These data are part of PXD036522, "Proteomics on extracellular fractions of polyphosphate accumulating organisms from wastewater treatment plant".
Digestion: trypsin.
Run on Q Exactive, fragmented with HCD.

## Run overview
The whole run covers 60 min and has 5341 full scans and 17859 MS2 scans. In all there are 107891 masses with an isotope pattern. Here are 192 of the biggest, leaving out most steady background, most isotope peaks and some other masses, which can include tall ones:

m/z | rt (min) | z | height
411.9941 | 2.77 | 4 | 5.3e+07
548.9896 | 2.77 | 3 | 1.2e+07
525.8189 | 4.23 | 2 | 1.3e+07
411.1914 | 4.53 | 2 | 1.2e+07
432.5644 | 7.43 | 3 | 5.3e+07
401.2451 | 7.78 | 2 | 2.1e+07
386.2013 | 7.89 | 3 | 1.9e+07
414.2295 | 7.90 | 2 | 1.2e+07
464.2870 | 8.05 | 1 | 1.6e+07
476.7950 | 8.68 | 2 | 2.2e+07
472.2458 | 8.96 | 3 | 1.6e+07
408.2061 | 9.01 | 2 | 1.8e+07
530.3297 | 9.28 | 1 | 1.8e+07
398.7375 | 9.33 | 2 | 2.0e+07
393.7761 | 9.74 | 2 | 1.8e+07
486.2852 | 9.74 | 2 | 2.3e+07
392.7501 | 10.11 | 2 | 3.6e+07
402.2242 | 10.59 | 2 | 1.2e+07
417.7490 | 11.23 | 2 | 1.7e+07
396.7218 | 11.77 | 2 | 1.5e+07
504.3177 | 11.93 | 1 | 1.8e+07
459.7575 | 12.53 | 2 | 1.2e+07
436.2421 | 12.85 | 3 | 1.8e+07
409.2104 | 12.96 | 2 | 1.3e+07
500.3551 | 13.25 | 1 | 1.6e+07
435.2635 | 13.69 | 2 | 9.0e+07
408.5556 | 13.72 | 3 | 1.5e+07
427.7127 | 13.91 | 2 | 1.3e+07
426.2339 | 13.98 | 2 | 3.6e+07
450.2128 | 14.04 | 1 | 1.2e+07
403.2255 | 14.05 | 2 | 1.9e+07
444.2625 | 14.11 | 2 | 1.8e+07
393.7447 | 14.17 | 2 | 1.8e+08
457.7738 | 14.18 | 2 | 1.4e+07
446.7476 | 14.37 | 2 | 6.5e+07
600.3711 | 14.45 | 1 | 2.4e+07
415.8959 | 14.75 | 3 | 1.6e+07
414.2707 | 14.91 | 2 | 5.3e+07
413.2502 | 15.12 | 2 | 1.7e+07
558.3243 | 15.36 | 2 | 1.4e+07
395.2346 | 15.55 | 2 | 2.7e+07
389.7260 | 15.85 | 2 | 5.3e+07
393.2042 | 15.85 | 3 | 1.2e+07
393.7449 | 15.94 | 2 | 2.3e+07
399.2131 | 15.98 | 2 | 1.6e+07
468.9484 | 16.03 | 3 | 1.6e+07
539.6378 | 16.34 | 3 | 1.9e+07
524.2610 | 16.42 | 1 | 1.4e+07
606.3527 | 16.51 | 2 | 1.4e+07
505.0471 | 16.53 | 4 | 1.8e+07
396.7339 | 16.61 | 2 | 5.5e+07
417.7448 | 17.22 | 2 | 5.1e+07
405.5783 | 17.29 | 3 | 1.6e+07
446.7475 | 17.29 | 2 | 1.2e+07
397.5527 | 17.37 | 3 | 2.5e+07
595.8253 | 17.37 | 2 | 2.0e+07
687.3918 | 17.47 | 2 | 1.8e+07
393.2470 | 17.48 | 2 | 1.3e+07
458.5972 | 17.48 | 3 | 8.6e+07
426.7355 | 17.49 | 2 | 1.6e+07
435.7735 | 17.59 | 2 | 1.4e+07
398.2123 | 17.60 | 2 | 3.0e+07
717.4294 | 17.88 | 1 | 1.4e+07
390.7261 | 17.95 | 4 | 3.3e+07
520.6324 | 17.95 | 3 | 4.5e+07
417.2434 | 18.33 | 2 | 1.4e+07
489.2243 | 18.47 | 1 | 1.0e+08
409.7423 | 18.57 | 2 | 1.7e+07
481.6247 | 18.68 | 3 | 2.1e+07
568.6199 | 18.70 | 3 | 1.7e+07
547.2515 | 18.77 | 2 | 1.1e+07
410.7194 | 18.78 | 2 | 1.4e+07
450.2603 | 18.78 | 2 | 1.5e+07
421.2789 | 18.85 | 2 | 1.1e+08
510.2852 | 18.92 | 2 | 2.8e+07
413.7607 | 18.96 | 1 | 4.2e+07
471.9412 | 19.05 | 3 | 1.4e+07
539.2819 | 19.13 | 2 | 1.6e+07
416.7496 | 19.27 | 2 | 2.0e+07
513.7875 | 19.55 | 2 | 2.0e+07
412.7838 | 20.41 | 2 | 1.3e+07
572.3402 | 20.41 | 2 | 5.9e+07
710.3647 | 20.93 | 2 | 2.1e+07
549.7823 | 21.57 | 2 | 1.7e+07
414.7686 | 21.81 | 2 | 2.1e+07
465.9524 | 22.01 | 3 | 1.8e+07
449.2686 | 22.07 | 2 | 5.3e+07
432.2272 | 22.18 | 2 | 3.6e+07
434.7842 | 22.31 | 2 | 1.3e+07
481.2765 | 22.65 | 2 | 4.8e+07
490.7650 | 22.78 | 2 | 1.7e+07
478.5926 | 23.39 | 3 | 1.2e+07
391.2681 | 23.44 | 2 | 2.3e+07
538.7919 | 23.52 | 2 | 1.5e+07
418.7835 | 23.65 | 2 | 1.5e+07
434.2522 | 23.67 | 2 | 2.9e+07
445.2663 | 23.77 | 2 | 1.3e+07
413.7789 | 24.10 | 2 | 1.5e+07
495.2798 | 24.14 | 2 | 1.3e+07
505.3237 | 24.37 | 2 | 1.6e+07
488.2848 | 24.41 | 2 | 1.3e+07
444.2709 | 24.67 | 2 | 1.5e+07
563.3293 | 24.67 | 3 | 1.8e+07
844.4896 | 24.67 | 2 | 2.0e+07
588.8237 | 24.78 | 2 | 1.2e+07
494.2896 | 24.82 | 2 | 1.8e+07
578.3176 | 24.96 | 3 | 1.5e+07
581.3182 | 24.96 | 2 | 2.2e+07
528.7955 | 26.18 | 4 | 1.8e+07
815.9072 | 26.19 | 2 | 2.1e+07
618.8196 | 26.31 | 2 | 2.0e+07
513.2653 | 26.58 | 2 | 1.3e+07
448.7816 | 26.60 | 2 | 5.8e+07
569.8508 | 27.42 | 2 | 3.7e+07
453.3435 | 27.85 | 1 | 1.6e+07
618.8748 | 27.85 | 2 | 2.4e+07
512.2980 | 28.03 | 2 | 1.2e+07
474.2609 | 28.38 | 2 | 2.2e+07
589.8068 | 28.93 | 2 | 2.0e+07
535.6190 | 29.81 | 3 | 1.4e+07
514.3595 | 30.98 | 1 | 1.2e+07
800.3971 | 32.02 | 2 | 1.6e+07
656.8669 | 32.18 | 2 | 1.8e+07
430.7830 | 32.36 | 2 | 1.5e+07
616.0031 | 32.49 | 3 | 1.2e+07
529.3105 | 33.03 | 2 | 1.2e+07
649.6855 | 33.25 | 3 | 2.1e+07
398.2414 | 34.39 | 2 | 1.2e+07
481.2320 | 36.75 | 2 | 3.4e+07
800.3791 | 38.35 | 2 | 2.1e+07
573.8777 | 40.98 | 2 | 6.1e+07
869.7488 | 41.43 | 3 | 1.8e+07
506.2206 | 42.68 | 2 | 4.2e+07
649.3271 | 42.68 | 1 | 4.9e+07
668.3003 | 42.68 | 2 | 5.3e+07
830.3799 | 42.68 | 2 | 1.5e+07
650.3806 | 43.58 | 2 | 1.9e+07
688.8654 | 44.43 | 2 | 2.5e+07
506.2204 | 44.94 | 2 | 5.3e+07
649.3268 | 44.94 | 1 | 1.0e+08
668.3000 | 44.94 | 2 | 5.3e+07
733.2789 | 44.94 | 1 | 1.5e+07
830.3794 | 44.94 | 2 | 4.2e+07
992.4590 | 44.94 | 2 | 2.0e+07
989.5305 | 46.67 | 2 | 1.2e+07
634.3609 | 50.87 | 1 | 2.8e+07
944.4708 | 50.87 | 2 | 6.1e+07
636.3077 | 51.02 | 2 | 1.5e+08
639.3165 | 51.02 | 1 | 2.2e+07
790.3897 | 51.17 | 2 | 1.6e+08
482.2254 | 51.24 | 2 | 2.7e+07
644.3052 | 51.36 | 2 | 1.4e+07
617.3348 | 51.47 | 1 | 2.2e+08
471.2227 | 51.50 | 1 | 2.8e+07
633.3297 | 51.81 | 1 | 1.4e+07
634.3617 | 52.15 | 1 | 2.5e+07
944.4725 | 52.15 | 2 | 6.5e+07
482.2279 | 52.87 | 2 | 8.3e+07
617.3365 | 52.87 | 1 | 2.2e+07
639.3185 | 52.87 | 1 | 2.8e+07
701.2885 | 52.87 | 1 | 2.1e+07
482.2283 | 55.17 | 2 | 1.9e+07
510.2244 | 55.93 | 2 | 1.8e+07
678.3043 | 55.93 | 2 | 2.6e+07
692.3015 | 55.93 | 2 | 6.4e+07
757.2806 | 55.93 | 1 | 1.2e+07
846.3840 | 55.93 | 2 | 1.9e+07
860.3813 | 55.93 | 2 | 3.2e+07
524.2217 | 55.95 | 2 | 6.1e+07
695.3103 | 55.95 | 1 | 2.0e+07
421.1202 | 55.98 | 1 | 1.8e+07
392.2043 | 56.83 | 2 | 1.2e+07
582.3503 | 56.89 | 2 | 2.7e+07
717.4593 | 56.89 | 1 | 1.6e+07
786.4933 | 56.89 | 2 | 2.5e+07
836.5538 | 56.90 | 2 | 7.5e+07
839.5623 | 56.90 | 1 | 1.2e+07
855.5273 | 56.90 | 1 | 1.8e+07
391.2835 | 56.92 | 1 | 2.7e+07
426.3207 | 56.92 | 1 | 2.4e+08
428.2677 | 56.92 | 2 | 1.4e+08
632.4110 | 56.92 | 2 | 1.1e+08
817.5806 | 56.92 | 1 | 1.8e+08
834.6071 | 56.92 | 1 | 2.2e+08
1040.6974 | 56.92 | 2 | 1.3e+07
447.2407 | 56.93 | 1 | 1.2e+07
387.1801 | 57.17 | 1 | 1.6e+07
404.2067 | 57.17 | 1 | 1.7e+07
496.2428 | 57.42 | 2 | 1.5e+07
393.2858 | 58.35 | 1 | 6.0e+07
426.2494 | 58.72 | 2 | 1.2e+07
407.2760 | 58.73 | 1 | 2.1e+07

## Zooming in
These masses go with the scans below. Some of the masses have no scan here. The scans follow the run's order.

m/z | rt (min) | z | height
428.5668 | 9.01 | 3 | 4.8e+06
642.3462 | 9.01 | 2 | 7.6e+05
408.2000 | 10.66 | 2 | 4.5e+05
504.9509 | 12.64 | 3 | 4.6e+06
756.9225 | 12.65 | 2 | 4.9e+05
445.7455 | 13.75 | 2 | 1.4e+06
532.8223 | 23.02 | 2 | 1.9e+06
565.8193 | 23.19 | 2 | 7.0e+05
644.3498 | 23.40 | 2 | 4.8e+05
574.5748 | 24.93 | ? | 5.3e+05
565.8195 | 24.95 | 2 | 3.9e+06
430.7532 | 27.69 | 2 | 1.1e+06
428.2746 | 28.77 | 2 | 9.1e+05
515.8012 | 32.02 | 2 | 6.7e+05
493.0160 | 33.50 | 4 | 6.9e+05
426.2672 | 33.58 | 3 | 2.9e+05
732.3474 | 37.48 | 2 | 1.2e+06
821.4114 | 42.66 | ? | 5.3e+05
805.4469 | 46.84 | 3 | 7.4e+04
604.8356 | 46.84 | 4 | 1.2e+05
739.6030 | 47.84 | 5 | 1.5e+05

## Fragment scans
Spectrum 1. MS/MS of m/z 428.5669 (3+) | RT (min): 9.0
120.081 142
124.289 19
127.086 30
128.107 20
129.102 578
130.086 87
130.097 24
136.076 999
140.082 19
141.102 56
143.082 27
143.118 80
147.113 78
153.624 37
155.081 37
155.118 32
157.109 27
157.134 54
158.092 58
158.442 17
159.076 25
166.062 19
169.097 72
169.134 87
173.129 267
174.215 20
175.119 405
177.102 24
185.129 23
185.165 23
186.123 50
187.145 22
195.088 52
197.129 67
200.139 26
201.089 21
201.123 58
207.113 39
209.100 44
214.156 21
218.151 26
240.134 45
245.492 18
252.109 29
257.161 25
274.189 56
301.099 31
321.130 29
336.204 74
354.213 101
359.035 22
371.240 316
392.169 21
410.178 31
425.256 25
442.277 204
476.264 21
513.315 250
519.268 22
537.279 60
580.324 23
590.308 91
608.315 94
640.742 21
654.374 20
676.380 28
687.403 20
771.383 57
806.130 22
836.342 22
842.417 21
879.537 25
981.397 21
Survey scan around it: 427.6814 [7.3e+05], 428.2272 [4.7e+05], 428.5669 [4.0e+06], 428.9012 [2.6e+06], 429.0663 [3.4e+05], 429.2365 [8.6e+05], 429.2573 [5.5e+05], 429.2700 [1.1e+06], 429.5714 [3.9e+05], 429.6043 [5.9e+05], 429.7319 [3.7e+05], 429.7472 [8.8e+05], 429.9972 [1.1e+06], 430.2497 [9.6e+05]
ID: VVHGGSAYAAPVR [high]
Explained peaks: 136.076 [immonium Y] | 141.102 [internal AP-CO] | 143.082 [internal AA] | 157.109 [y1-H2O] | 158.092 [y1-NH3] | 159.076 [internal SA] | 169.097 [internal AP] | 169.134 [internal PV-CO] | 175.119 [y1] | 186.123 [y3^2] | 195.088 [internal HG] | 197.129 [internal PV] | 240.134 [internal AAP] | 252.109 [internal HGG] | 257.161 [y5^2] | 274.189 [y2] | 336.204 [b3] | 354.213 [y3-NH3] | 371.240 [y3] | 425.256 [y4-NH3] | 442.277 [y4] | 513.315 [y5] | 519.268 [b6-H2O] | 537.279 [b6] | 580.324 [a7] | 590.308 [b7-H2O] | 608.315 [b7] | 676.380 [y6] | 771.383 [b8] | 842.417 [b9]

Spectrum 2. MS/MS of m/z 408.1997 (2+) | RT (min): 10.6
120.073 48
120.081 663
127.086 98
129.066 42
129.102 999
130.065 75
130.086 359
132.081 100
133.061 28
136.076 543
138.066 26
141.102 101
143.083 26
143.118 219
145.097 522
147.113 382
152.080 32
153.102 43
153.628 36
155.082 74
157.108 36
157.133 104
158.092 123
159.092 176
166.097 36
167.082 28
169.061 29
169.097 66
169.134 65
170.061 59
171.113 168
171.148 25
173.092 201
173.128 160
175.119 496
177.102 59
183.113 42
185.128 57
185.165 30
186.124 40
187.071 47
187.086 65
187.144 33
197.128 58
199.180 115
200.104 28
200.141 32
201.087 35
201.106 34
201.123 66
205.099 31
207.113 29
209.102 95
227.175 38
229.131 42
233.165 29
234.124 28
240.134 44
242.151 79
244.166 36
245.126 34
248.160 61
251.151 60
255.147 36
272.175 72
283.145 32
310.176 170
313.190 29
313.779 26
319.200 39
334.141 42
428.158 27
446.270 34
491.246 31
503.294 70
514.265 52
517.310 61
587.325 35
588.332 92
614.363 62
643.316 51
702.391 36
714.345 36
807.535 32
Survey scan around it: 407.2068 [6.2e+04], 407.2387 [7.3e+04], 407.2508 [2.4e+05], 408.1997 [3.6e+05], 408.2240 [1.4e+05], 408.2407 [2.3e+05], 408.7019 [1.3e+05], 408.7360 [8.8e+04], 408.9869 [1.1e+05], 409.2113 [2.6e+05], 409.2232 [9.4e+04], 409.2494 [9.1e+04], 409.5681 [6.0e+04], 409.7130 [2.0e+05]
ID: TAEGFYK [fairly high]
Explained peaks: 120.081 [immonium F] | 129.102 [y1-H2O] | 130.086 [y1-NH3] | 136.076 [immonium Y] | 145.097 [a2] | 147.113 [y1] | 155.082 [b2-H2O] | 173.092 [b2] | 310.176 [y2] | 334.141 [internal EGF] | 514.265 [y4] | 714.345 [y6]

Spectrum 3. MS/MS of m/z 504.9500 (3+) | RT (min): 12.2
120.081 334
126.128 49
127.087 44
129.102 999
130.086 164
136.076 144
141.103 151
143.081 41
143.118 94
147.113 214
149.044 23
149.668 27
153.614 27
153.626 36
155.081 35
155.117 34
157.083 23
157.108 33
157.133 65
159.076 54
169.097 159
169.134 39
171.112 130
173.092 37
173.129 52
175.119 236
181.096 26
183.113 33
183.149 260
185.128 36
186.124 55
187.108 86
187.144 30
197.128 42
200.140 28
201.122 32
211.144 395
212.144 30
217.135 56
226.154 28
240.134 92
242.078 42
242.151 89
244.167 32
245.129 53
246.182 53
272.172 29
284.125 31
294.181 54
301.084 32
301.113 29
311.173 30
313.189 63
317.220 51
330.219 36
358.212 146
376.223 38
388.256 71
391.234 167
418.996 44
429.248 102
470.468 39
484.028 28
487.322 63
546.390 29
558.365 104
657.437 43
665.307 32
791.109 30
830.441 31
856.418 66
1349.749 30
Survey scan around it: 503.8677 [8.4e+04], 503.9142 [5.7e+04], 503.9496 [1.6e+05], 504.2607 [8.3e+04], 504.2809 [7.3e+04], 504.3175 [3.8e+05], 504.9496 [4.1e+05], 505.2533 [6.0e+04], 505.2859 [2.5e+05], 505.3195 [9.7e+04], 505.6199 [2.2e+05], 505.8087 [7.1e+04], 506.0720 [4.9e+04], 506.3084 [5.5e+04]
ID: AAKSAPAGSDVAVAAVK [high]
Explained peaks: 127.087 [b3-H2O^2] | 129.102 [y1-H2O] | 130.086 [y1-NH3] | 143.081 [b2] | 147.113 [y1] | 244.167 [y5^2] | 246.182 [y2] | 317.220 [y3] | 358.212 [b4] | 388.256 [y4] | 429.248 [b5] | 487.322 [y5] | 558.365 [y6] | 657.437 [y7] | 856.418 [b10]

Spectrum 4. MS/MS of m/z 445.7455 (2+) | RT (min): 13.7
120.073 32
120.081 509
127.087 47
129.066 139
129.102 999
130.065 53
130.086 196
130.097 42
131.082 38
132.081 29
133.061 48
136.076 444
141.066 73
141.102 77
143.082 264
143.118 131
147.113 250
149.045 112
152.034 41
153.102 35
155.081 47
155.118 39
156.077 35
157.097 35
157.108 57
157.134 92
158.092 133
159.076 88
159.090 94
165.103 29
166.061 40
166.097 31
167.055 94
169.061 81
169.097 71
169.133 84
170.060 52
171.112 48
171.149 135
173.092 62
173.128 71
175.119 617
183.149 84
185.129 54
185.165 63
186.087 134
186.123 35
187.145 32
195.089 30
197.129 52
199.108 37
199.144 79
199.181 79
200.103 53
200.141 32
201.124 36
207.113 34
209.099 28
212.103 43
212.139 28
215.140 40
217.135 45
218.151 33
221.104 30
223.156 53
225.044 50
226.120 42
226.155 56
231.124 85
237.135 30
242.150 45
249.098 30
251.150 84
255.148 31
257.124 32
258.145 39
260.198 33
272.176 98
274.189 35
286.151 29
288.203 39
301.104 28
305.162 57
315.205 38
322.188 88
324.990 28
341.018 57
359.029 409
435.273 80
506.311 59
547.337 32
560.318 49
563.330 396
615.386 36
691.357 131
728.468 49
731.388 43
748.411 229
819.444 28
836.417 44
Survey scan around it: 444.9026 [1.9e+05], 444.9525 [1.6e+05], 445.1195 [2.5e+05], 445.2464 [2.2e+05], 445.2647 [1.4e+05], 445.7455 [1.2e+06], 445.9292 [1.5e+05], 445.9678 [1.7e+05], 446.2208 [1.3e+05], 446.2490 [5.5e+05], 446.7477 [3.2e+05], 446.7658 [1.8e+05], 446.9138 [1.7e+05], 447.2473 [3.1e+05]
ID: AAGQGALFR [high]
Explained peaks: 120.081 [immonium F] | 143.082 [b2] | 157.108 [y1-H2O] | 158.092 [y1-NH3] | 175.119 [y1] | 200.103 [b3] | 242.150 [internal GAL] | 257.124 [internal AGQ] | 305.162 [y2-NH3] | 322.188 [y2] | 435.273 [y3] | 506.311 [y4] | 563.330 [y5] | 731.388 [y7-NH3] | 748.411 [y7] | 819.444 [y8]

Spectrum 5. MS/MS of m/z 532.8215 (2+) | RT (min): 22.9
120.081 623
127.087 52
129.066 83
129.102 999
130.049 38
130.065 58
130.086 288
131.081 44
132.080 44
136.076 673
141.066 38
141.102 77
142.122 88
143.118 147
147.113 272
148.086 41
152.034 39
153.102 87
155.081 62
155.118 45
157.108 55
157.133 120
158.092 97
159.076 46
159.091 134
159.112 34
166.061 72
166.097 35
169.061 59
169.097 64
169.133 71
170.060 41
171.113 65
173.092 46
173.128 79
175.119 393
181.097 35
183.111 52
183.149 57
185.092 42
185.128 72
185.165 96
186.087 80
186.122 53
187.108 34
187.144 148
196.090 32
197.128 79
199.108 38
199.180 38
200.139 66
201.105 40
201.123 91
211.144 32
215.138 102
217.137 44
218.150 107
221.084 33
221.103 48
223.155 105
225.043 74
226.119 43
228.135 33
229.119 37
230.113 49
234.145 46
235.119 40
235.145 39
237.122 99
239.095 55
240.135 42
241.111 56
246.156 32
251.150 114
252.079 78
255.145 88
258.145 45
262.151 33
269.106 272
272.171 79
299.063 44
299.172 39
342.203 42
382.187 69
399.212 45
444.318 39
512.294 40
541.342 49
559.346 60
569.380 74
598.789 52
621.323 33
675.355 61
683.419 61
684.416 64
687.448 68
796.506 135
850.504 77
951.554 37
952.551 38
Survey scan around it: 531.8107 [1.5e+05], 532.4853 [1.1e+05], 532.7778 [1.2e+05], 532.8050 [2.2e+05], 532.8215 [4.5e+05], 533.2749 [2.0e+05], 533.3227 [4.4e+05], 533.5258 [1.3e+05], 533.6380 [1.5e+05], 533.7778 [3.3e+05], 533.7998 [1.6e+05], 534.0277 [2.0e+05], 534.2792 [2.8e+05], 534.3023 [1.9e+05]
ID: ITYKDLLAK [high]
Explained peaks: 129.102 [y1-H2O] | 130.086 [y1-NH3] | 136.076 [immonium Y] | 147.113 [y1] | 187.144 [a2] | 197.128 [b2-H2O] | 200.139 [y2-H2O] | 201.123 [y2-NH3] | 215.138 [b2] | 218.150 [y2] | 342.203 [internal DLL] | 444.318 [y4] | 541.342 [y5-H2O] | 559.346 [y5] | 621.323 [b5] | 687.448 [y6] | 850.504 [y7] | 951.554 [y8] | 952.551 [y8 isotope]

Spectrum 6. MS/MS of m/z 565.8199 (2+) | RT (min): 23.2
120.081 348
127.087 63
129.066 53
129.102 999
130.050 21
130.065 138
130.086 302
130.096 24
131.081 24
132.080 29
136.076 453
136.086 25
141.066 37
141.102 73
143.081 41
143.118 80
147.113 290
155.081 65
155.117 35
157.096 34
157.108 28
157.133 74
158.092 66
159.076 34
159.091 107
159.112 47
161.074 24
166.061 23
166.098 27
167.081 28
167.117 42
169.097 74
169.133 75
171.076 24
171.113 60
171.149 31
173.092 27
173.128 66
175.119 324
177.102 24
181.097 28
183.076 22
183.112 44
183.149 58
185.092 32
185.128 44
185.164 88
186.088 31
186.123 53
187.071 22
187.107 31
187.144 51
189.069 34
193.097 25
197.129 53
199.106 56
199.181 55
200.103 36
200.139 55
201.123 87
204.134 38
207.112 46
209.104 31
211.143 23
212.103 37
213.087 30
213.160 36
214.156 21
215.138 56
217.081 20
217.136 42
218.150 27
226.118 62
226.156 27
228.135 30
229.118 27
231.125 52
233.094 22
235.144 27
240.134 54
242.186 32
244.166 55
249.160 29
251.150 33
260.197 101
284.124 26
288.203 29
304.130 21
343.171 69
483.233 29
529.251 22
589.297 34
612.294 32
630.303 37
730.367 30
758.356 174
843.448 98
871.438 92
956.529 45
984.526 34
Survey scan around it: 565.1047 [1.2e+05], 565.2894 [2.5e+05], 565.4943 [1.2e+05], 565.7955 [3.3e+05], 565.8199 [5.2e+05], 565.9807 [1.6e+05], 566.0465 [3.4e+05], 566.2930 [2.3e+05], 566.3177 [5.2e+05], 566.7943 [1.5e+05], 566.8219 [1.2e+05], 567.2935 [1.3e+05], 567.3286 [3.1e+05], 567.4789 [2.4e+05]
ID: RADWTQILK [high]
Explained peaks: 129.102 [y1-H2O] | 130.086 [y1-NH3] | 147.113 [y1] | 159.091 [immonium W] | 242.186 [y2-H2O] | 260.197 [y2] | 343.171 [b3] | 529.251 [b4] | 612.294 [b5-H2O] | 630.303 [b5] | 730.367 [a6] | 758.356 [b6] | 843.448 [a7] | 871.438 [b7] | 956.529 [a8] | 984.526 [b8]

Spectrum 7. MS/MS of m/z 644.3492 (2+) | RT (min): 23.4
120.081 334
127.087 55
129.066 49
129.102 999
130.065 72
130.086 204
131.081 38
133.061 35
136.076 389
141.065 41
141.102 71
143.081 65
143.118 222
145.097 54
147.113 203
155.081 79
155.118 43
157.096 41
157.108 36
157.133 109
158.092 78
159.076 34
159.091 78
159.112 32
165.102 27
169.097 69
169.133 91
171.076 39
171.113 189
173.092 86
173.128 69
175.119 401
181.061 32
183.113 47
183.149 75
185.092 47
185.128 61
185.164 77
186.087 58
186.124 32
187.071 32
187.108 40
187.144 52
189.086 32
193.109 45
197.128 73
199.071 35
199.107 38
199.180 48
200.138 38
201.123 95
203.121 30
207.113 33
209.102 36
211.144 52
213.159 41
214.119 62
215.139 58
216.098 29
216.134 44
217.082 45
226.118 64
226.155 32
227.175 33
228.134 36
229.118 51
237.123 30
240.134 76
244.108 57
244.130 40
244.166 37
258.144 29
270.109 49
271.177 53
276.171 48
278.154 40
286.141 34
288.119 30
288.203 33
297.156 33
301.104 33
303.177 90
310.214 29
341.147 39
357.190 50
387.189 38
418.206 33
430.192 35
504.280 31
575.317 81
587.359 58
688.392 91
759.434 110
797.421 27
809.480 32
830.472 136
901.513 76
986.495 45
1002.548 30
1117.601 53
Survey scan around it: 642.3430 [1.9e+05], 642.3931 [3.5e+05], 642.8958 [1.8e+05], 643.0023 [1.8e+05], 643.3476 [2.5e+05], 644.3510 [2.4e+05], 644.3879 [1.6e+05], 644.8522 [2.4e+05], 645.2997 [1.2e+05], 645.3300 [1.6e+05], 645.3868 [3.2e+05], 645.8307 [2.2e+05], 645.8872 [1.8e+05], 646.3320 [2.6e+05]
ID: VADTAAAIALSER [high]
Explained peaks: 143.118 [a2] | 157.108 [y1-H2O] | 158.092 [y1-NH3] | 171.113 [b2] | 175.119 [y1] | 214.119 [internal AAA] | 226.118 [internal TAA-H2O] | 244.130 [internal TAA] | 258.144 [a3] | 270.109 [internal ADT-H2O] | 286.141 [b3] | 288.119 [internal ADT] | 387.189 [b4] | 504.280 [y4] | 575.317 [y5] | 688.392 [y6] | 759.434 [y7] | 830.472 [y8] | 901.513 [y9] | 1002.548 [y10] | 1117.601 [y11]

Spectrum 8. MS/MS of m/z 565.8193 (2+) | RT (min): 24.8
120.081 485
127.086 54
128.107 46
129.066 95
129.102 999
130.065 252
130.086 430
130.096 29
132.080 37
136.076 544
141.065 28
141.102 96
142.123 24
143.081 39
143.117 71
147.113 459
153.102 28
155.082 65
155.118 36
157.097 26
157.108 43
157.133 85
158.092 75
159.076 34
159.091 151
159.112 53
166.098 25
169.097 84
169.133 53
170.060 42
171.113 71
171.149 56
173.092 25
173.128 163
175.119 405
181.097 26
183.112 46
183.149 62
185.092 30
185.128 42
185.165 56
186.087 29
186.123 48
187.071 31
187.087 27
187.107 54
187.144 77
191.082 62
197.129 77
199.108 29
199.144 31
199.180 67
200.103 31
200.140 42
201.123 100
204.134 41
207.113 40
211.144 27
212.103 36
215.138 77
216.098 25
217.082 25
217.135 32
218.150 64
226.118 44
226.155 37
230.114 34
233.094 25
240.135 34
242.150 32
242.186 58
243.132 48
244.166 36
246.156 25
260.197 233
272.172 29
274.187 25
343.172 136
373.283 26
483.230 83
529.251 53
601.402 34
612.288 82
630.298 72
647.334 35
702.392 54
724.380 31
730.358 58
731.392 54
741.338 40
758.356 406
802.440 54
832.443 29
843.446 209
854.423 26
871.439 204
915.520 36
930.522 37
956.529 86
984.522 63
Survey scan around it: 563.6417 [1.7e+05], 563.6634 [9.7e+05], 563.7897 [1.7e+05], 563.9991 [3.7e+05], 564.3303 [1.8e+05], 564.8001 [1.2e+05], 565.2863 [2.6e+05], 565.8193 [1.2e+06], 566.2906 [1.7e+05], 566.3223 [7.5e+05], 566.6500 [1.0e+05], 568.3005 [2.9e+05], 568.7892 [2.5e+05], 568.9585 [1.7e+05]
The same precursor as scan 6, but 2 min later. Shared peaks include scan 6's b3, b4, b5, b6, b7, b8, y1 and y2.
ID: RADWTQILK [high]
Explained peaks: 129.102 [y1-H2O] | 130.086 [y1-NH3] | 147.113 [y1] | 159.091 [immonium W] | 242.186 [y2-H2O] | 260.197 [y2] | 343.172 [b3] | 373.283 [y3] | 529.251 [b4] | 612.288 [b5-H2O] | 630.298 [b5] | 730.358 [a6] | 758.356 [b6] | 843.446 [a7] | 871.439 [b7] | 956.529 [a8] | 984.522 [b8]

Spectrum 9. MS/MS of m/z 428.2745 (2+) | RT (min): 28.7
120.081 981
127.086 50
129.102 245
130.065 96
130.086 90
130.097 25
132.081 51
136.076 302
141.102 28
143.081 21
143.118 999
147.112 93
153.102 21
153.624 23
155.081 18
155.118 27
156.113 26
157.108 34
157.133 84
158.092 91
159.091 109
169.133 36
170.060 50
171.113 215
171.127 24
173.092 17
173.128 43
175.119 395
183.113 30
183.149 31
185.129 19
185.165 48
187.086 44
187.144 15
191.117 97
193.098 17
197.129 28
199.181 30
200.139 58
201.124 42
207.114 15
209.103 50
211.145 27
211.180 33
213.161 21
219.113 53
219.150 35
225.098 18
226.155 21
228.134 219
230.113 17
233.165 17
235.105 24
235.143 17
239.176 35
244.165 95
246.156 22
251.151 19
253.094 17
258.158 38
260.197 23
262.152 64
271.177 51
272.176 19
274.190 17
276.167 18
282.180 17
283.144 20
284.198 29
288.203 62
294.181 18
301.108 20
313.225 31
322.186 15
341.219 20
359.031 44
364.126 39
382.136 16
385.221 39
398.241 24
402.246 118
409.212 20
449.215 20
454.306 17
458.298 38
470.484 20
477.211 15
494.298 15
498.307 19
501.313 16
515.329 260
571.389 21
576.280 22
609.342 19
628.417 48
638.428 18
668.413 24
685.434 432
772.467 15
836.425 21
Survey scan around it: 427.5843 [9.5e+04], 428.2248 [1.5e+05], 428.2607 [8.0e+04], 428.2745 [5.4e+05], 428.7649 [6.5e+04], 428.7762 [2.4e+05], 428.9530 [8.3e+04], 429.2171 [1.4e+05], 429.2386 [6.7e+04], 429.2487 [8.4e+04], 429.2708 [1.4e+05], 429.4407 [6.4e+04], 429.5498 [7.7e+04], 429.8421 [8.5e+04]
ID: GLGILNIR [low]; GLGLLNIR [low]
Explained peaks for the first candidate: 143.118 [a2] | 153.102 [b2-H2O] | 157.108 [y1-H2O] | 158.092 [y1-NH3] | 171.113 [b2] | 175.119 [y1] | 200.139 [a3] | 228.134 [b3] | 271.177 [y2-NH3] | 284.198 [internal LGI] | 288.203 [y2] | 313.225 [a4] | 341.219 [b4] | 385.221 [y3-NH3] | 398.241 [internal GILN] | 402.246 [y3] | 454.306 [b5] | 498.307 [y4-NH3] | 515.329 [y4] | 628.417 [y5] | 668.413 [y6-NH3] | 685.434 [y6]

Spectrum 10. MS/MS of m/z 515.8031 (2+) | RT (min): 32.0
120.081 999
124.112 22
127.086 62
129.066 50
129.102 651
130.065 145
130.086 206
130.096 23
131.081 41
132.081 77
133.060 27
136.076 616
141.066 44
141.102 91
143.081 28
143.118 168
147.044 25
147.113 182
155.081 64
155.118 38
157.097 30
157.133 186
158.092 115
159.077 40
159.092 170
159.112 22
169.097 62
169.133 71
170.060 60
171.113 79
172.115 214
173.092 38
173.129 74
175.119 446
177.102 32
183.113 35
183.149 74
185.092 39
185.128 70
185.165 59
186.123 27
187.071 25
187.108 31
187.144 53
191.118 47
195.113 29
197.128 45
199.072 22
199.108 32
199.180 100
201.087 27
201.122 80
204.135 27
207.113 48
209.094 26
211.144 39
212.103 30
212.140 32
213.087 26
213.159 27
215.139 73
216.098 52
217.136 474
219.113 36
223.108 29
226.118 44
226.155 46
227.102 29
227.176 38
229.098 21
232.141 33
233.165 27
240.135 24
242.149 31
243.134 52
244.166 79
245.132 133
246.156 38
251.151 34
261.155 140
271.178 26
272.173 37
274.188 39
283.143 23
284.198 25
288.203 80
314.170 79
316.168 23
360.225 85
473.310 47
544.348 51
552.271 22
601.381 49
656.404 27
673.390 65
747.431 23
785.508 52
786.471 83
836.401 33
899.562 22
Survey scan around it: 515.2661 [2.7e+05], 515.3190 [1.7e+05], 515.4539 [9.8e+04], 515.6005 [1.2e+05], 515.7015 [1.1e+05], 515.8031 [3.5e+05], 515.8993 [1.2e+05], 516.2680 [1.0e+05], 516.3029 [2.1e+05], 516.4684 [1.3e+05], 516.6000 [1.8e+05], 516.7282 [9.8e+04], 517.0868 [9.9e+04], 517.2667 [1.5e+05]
ID: MLIEALVGGK [high]
Explained peaks: 129.102 [y1-H2O] | 130.086 [y1-NH3] | 147.113 [y1] | 186.123 [y2-H2O] | 187.108 [y2-NH3] | 204.135 [y2] | 217.136 [a2] | 245.132 [b2] | 261.155 [y3] | 360.225 [y4] | 473.310 [y5] | 544.348 [y6] | 673.390 [y7] | 786.471 [y8] | 899.562 [y9]

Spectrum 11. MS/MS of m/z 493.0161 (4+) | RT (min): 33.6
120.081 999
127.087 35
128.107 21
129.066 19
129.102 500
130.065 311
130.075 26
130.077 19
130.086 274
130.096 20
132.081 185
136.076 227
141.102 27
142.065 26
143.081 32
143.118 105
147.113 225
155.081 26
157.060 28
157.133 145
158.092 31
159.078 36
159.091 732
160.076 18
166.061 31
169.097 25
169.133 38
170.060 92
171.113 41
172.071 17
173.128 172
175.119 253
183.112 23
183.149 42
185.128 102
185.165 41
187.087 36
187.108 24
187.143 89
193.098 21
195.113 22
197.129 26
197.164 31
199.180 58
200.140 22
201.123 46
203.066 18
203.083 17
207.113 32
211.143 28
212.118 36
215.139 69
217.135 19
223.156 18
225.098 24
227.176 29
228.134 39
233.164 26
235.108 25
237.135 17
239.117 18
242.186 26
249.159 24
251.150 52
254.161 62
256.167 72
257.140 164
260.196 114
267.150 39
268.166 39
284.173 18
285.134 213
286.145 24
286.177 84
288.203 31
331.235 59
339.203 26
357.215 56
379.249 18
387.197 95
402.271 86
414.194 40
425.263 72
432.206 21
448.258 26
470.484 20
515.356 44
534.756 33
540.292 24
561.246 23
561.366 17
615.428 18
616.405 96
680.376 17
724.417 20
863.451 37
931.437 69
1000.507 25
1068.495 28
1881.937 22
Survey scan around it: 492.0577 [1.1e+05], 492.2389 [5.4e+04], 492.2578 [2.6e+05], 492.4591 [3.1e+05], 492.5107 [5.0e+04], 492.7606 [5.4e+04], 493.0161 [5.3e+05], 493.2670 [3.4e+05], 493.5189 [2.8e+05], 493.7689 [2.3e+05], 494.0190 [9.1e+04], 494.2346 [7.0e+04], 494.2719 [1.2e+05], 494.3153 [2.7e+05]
ID: HFFEVDRHWVTLAALK [high]
Explained peaks: 120.081 [immonium F] | 129.102 [y1-H2O] | 130.086 [y1-NH3] | 143.081 [internal AA] | 147.113 [y1] | 157.133 [internal LA-CO] | 159.091 [immonium W] | 173.128 [internal VT-CO] | 183.112 [internal VT-H2O] | 185.128 [internal LA] | 187.143 [internal TL-CO] | 197.129 [internal TL-H2O] | 201.123 [internal VT] | 215.139 [internal TL] | 242.186 [y2-H2O] | 256.167 [internal LAA] | 257.140 [a2] | 260.196 [y2] | 268.166 [internal TLA-H2O] | 285.134 [b2] | 286.177 [internal TLA] | 331.235 [y3] | 357.215 [internal TLAA] | 402.271 [y4] | 414.194 [b3-H2O] | 432.206 [b3] | 515.356 [y5] | 534.756 [b8^2] | 561.246 [b4] | 616.405 [y6] | 931.437 [b7] | 1068.495 [b8]

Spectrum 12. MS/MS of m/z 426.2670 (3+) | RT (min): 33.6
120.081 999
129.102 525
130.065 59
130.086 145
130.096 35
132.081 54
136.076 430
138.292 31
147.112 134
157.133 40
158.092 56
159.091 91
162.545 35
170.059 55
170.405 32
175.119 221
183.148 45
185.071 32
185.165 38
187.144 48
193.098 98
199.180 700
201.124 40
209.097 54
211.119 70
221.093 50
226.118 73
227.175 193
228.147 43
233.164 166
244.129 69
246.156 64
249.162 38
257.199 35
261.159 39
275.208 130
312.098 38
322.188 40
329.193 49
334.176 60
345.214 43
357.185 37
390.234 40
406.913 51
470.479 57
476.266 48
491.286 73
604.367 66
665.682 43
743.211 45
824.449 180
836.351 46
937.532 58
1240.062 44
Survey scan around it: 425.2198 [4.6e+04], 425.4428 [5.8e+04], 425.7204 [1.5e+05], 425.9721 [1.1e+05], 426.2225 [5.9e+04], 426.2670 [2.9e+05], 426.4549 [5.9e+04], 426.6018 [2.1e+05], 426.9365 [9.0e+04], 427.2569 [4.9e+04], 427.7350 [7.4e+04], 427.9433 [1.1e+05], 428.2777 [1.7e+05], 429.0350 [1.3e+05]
ID: LLLLGYLTDKK [high]
Explained peaks: 129.102 [y1-H2O] | 130.086 [y1-NH3] | 136.076 [immonium Y] | 147.112 [y1] | 199.180 [a2] | 227.175 [b2] | 257.199 [y2-H2O] | 275.208 [y2] | 334.176 [internal LGY] | 390.234 [y3] | 491.286 [y4] | 604.367 [y5] | 824.449 [y7] | 937.532 [y8]

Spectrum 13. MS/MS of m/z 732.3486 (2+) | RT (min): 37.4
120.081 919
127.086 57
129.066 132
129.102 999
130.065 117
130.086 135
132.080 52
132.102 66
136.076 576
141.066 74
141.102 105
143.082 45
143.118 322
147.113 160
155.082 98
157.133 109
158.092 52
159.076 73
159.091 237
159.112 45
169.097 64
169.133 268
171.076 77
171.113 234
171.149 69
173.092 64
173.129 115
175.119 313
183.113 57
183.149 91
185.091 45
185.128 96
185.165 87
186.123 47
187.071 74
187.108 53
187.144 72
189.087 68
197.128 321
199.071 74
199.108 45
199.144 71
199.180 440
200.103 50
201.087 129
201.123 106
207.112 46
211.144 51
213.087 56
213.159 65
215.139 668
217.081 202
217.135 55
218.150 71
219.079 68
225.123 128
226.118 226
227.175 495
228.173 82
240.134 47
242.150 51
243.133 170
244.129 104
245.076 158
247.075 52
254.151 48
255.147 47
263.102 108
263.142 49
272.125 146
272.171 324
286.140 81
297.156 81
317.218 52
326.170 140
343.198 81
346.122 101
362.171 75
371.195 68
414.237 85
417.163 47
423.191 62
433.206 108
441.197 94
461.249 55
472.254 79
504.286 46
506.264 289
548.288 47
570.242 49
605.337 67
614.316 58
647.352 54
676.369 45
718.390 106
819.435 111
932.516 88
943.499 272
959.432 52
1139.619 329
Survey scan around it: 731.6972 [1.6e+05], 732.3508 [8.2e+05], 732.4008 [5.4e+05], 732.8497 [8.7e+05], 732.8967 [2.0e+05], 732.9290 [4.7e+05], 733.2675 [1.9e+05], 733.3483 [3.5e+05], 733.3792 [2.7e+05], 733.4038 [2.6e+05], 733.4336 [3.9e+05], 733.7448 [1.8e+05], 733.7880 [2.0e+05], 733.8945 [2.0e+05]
ID: ELTDEAEAVKDML [fairly high]
Explained peaks: 132.102 [y1] | 215.139 [a2] | 225.123 [b2-H2O] | 243.133 [b2] | 263.142 [y2] | 326.170 [b3-H2O] | 441.197 [b4-H2O] | 506.264 [y4] | 570.242 [b5-H2O] | 605.337 [y5] | 676.369 [y6]

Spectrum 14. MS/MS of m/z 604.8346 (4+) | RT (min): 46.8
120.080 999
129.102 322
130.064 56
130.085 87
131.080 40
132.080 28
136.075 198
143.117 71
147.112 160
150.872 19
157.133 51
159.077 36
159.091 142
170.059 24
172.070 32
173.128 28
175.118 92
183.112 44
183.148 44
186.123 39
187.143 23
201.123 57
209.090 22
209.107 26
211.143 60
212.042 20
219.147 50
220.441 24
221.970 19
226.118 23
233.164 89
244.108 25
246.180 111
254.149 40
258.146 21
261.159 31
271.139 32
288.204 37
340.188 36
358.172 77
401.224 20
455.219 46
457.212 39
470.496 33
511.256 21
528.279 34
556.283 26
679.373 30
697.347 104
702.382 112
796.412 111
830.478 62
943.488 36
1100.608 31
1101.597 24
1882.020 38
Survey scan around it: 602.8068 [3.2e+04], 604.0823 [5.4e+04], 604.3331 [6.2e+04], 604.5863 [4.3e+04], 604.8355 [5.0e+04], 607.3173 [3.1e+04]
ID: GGKDPLEVFLSAVGNVKPMVEVK via the M+3 peak [high]
Explained peaks: 120.080 [immonium F] | 129.102 [y1-H2O] | 130.085 [y1-NH3] | 131.080 [internal SA-CO] | 147.112 [y1] | 159.077 [internal SA] | 172.070 [internal GN] | 173.128 [internal LS-CO] | 183.112 [internal LS-H2O] | 183.148 [internal PL-CO] | 186.123 [internal GK] | 201.123 [internal LS] | 211.143 [internal PL] | 226.118 [b3-NH3] | 233.164 [internal FL-CO] | 246.180 [y2] | 258.146 [internal SAV] | 261.159 [internal FL] | 271.139 [internal VGN] | 340.188 [internal PLE] | 358.172 [b4] | 455.219 [b5] | 457.212 [internal PMVE] | 679.373 [y13^2] | 697.347 [b7] | 702.382 [y6] | 796.412 [b8] | 830.478 [y7] | 943.488 [b9] | 1100.608 [y10]

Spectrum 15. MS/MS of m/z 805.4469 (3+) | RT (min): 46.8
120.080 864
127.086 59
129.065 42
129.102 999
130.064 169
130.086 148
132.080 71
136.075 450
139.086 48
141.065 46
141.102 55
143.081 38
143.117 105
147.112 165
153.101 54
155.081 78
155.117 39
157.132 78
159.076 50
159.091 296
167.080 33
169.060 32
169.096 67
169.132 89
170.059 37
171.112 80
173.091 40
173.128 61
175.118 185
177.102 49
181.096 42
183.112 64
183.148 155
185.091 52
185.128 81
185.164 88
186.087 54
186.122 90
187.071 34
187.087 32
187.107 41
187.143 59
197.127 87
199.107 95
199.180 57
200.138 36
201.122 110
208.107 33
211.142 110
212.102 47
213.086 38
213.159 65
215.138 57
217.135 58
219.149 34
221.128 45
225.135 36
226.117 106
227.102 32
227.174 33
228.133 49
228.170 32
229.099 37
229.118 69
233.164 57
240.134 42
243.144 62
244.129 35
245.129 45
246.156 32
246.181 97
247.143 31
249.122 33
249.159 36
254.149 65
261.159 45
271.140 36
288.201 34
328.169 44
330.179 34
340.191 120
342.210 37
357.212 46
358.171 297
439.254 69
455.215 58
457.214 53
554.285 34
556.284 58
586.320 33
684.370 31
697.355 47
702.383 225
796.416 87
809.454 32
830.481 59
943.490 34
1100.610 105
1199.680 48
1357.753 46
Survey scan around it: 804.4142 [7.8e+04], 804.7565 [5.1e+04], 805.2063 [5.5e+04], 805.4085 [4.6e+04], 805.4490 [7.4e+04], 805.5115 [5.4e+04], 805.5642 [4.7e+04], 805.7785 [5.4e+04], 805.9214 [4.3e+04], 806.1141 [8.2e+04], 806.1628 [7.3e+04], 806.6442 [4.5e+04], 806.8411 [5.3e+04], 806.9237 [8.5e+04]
ID: GGKDPLEVFLSAVGNVKPMVEVK via the M+1 peak [high]
Explained peaks: 120.080 [immonium F] | 129.102 [y1-H2O] | 130.086 [y1-NH3] | 147.112 [y1] | 225.135 [b3-H2O] | 226.117 [b3-NH3] | 228.133 [internal AVG] | 228.170 [y2-H2O] | 243.144 [b3] | 246.181 [y2] | 271.140 [internal VGN] | 328.169 [internal PMV] | 330.179 [a4] | 357.212 [y3-H2O] | 358.171 [b4] | 439.254 [internal PLEV] | 455.215 [internal DPLE] | 457.214 [internal PMVE] | 586.320 [internal PLEVF] | 684.370 [y6-H2O] | 697.355 [b7] | 702.383 [y6] | 796.416 [b8] | 809.454 [y15^2] | 830.481 [y7] | 943.490 [b9] | 1100.610 [y10] | 1199.680 [y11] | 1357.753 [y13]

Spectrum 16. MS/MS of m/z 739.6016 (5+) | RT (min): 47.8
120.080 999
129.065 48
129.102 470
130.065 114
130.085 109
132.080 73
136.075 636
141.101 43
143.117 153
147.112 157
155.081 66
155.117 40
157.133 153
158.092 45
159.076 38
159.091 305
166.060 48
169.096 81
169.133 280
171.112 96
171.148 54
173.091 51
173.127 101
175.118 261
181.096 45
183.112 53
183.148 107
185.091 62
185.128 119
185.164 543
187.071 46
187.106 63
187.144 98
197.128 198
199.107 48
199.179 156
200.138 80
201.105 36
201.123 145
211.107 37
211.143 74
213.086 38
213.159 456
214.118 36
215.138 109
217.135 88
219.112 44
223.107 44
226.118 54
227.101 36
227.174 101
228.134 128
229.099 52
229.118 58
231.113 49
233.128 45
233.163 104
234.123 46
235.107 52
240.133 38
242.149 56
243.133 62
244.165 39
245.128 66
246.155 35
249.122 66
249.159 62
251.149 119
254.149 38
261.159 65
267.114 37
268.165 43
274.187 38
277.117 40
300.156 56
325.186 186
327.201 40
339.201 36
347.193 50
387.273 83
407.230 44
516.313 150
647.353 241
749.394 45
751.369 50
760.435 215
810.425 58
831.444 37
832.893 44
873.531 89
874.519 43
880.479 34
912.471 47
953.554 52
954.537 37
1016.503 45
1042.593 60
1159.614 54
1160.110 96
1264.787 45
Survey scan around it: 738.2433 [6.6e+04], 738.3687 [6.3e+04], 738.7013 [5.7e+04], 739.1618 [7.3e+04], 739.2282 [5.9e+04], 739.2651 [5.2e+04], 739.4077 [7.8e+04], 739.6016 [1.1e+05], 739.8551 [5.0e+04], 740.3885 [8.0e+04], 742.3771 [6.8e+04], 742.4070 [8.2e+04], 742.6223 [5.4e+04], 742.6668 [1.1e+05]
ID: IHYDRPYAIGEEGYPGLVVHGPLTAILLMELVR via the M+2 peak [fairly high]
Explained peaks: 136.075 [immonium Y] | 158.092 [y1-NH3] | 175.118 [y1] | 229.118 [b5^3] | 251.149 [b2] | 274.187 [y2] | 387.273 [y3] | 516.313 [y4] | 647.353 [y5] | 760.435 [y6] | 832.893 [b14^2] | 873.531 [y7] | 1016.503 [b8]

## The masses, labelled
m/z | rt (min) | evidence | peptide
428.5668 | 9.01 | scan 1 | VVHGGSAYAAPVR
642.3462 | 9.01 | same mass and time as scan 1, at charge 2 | VVHGGSAYAAPVR
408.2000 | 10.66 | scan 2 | TAEGFYK
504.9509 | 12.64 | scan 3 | AAKSAPAGSDVAVAAVK
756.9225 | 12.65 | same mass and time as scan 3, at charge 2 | AAKSAPAGSDVAVAAVK
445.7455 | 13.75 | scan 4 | AAGQGALFR
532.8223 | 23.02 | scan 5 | ITYKDLLAK
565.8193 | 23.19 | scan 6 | RADWTQILK
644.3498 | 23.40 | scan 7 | VADTAAAIALSER
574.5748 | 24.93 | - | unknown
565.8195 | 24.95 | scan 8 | RADWTQILK
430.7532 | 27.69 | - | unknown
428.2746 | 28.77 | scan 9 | GLGILNIR (I or L uncertain)
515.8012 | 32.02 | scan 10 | MLIEALVGGK
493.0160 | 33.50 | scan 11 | HFFEVDRHWVTLAALK
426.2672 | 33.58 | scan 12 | LLLLGYLTDKK
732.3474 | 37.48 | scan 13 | ELTDEAEAVKDML
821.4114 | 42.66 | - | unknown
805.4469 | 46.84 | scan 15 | GGKDPLEVFLSAVGNVKPMVEVK via the M+1 peak
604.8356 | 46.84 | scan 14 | GGKDPLEVFLSAVGNVKPMVEVK via the M+3 peak
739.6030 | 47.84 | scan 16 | IHYDRPYAIGEEGYPGLVVHGPLTAILLMELVR via the M+2 peak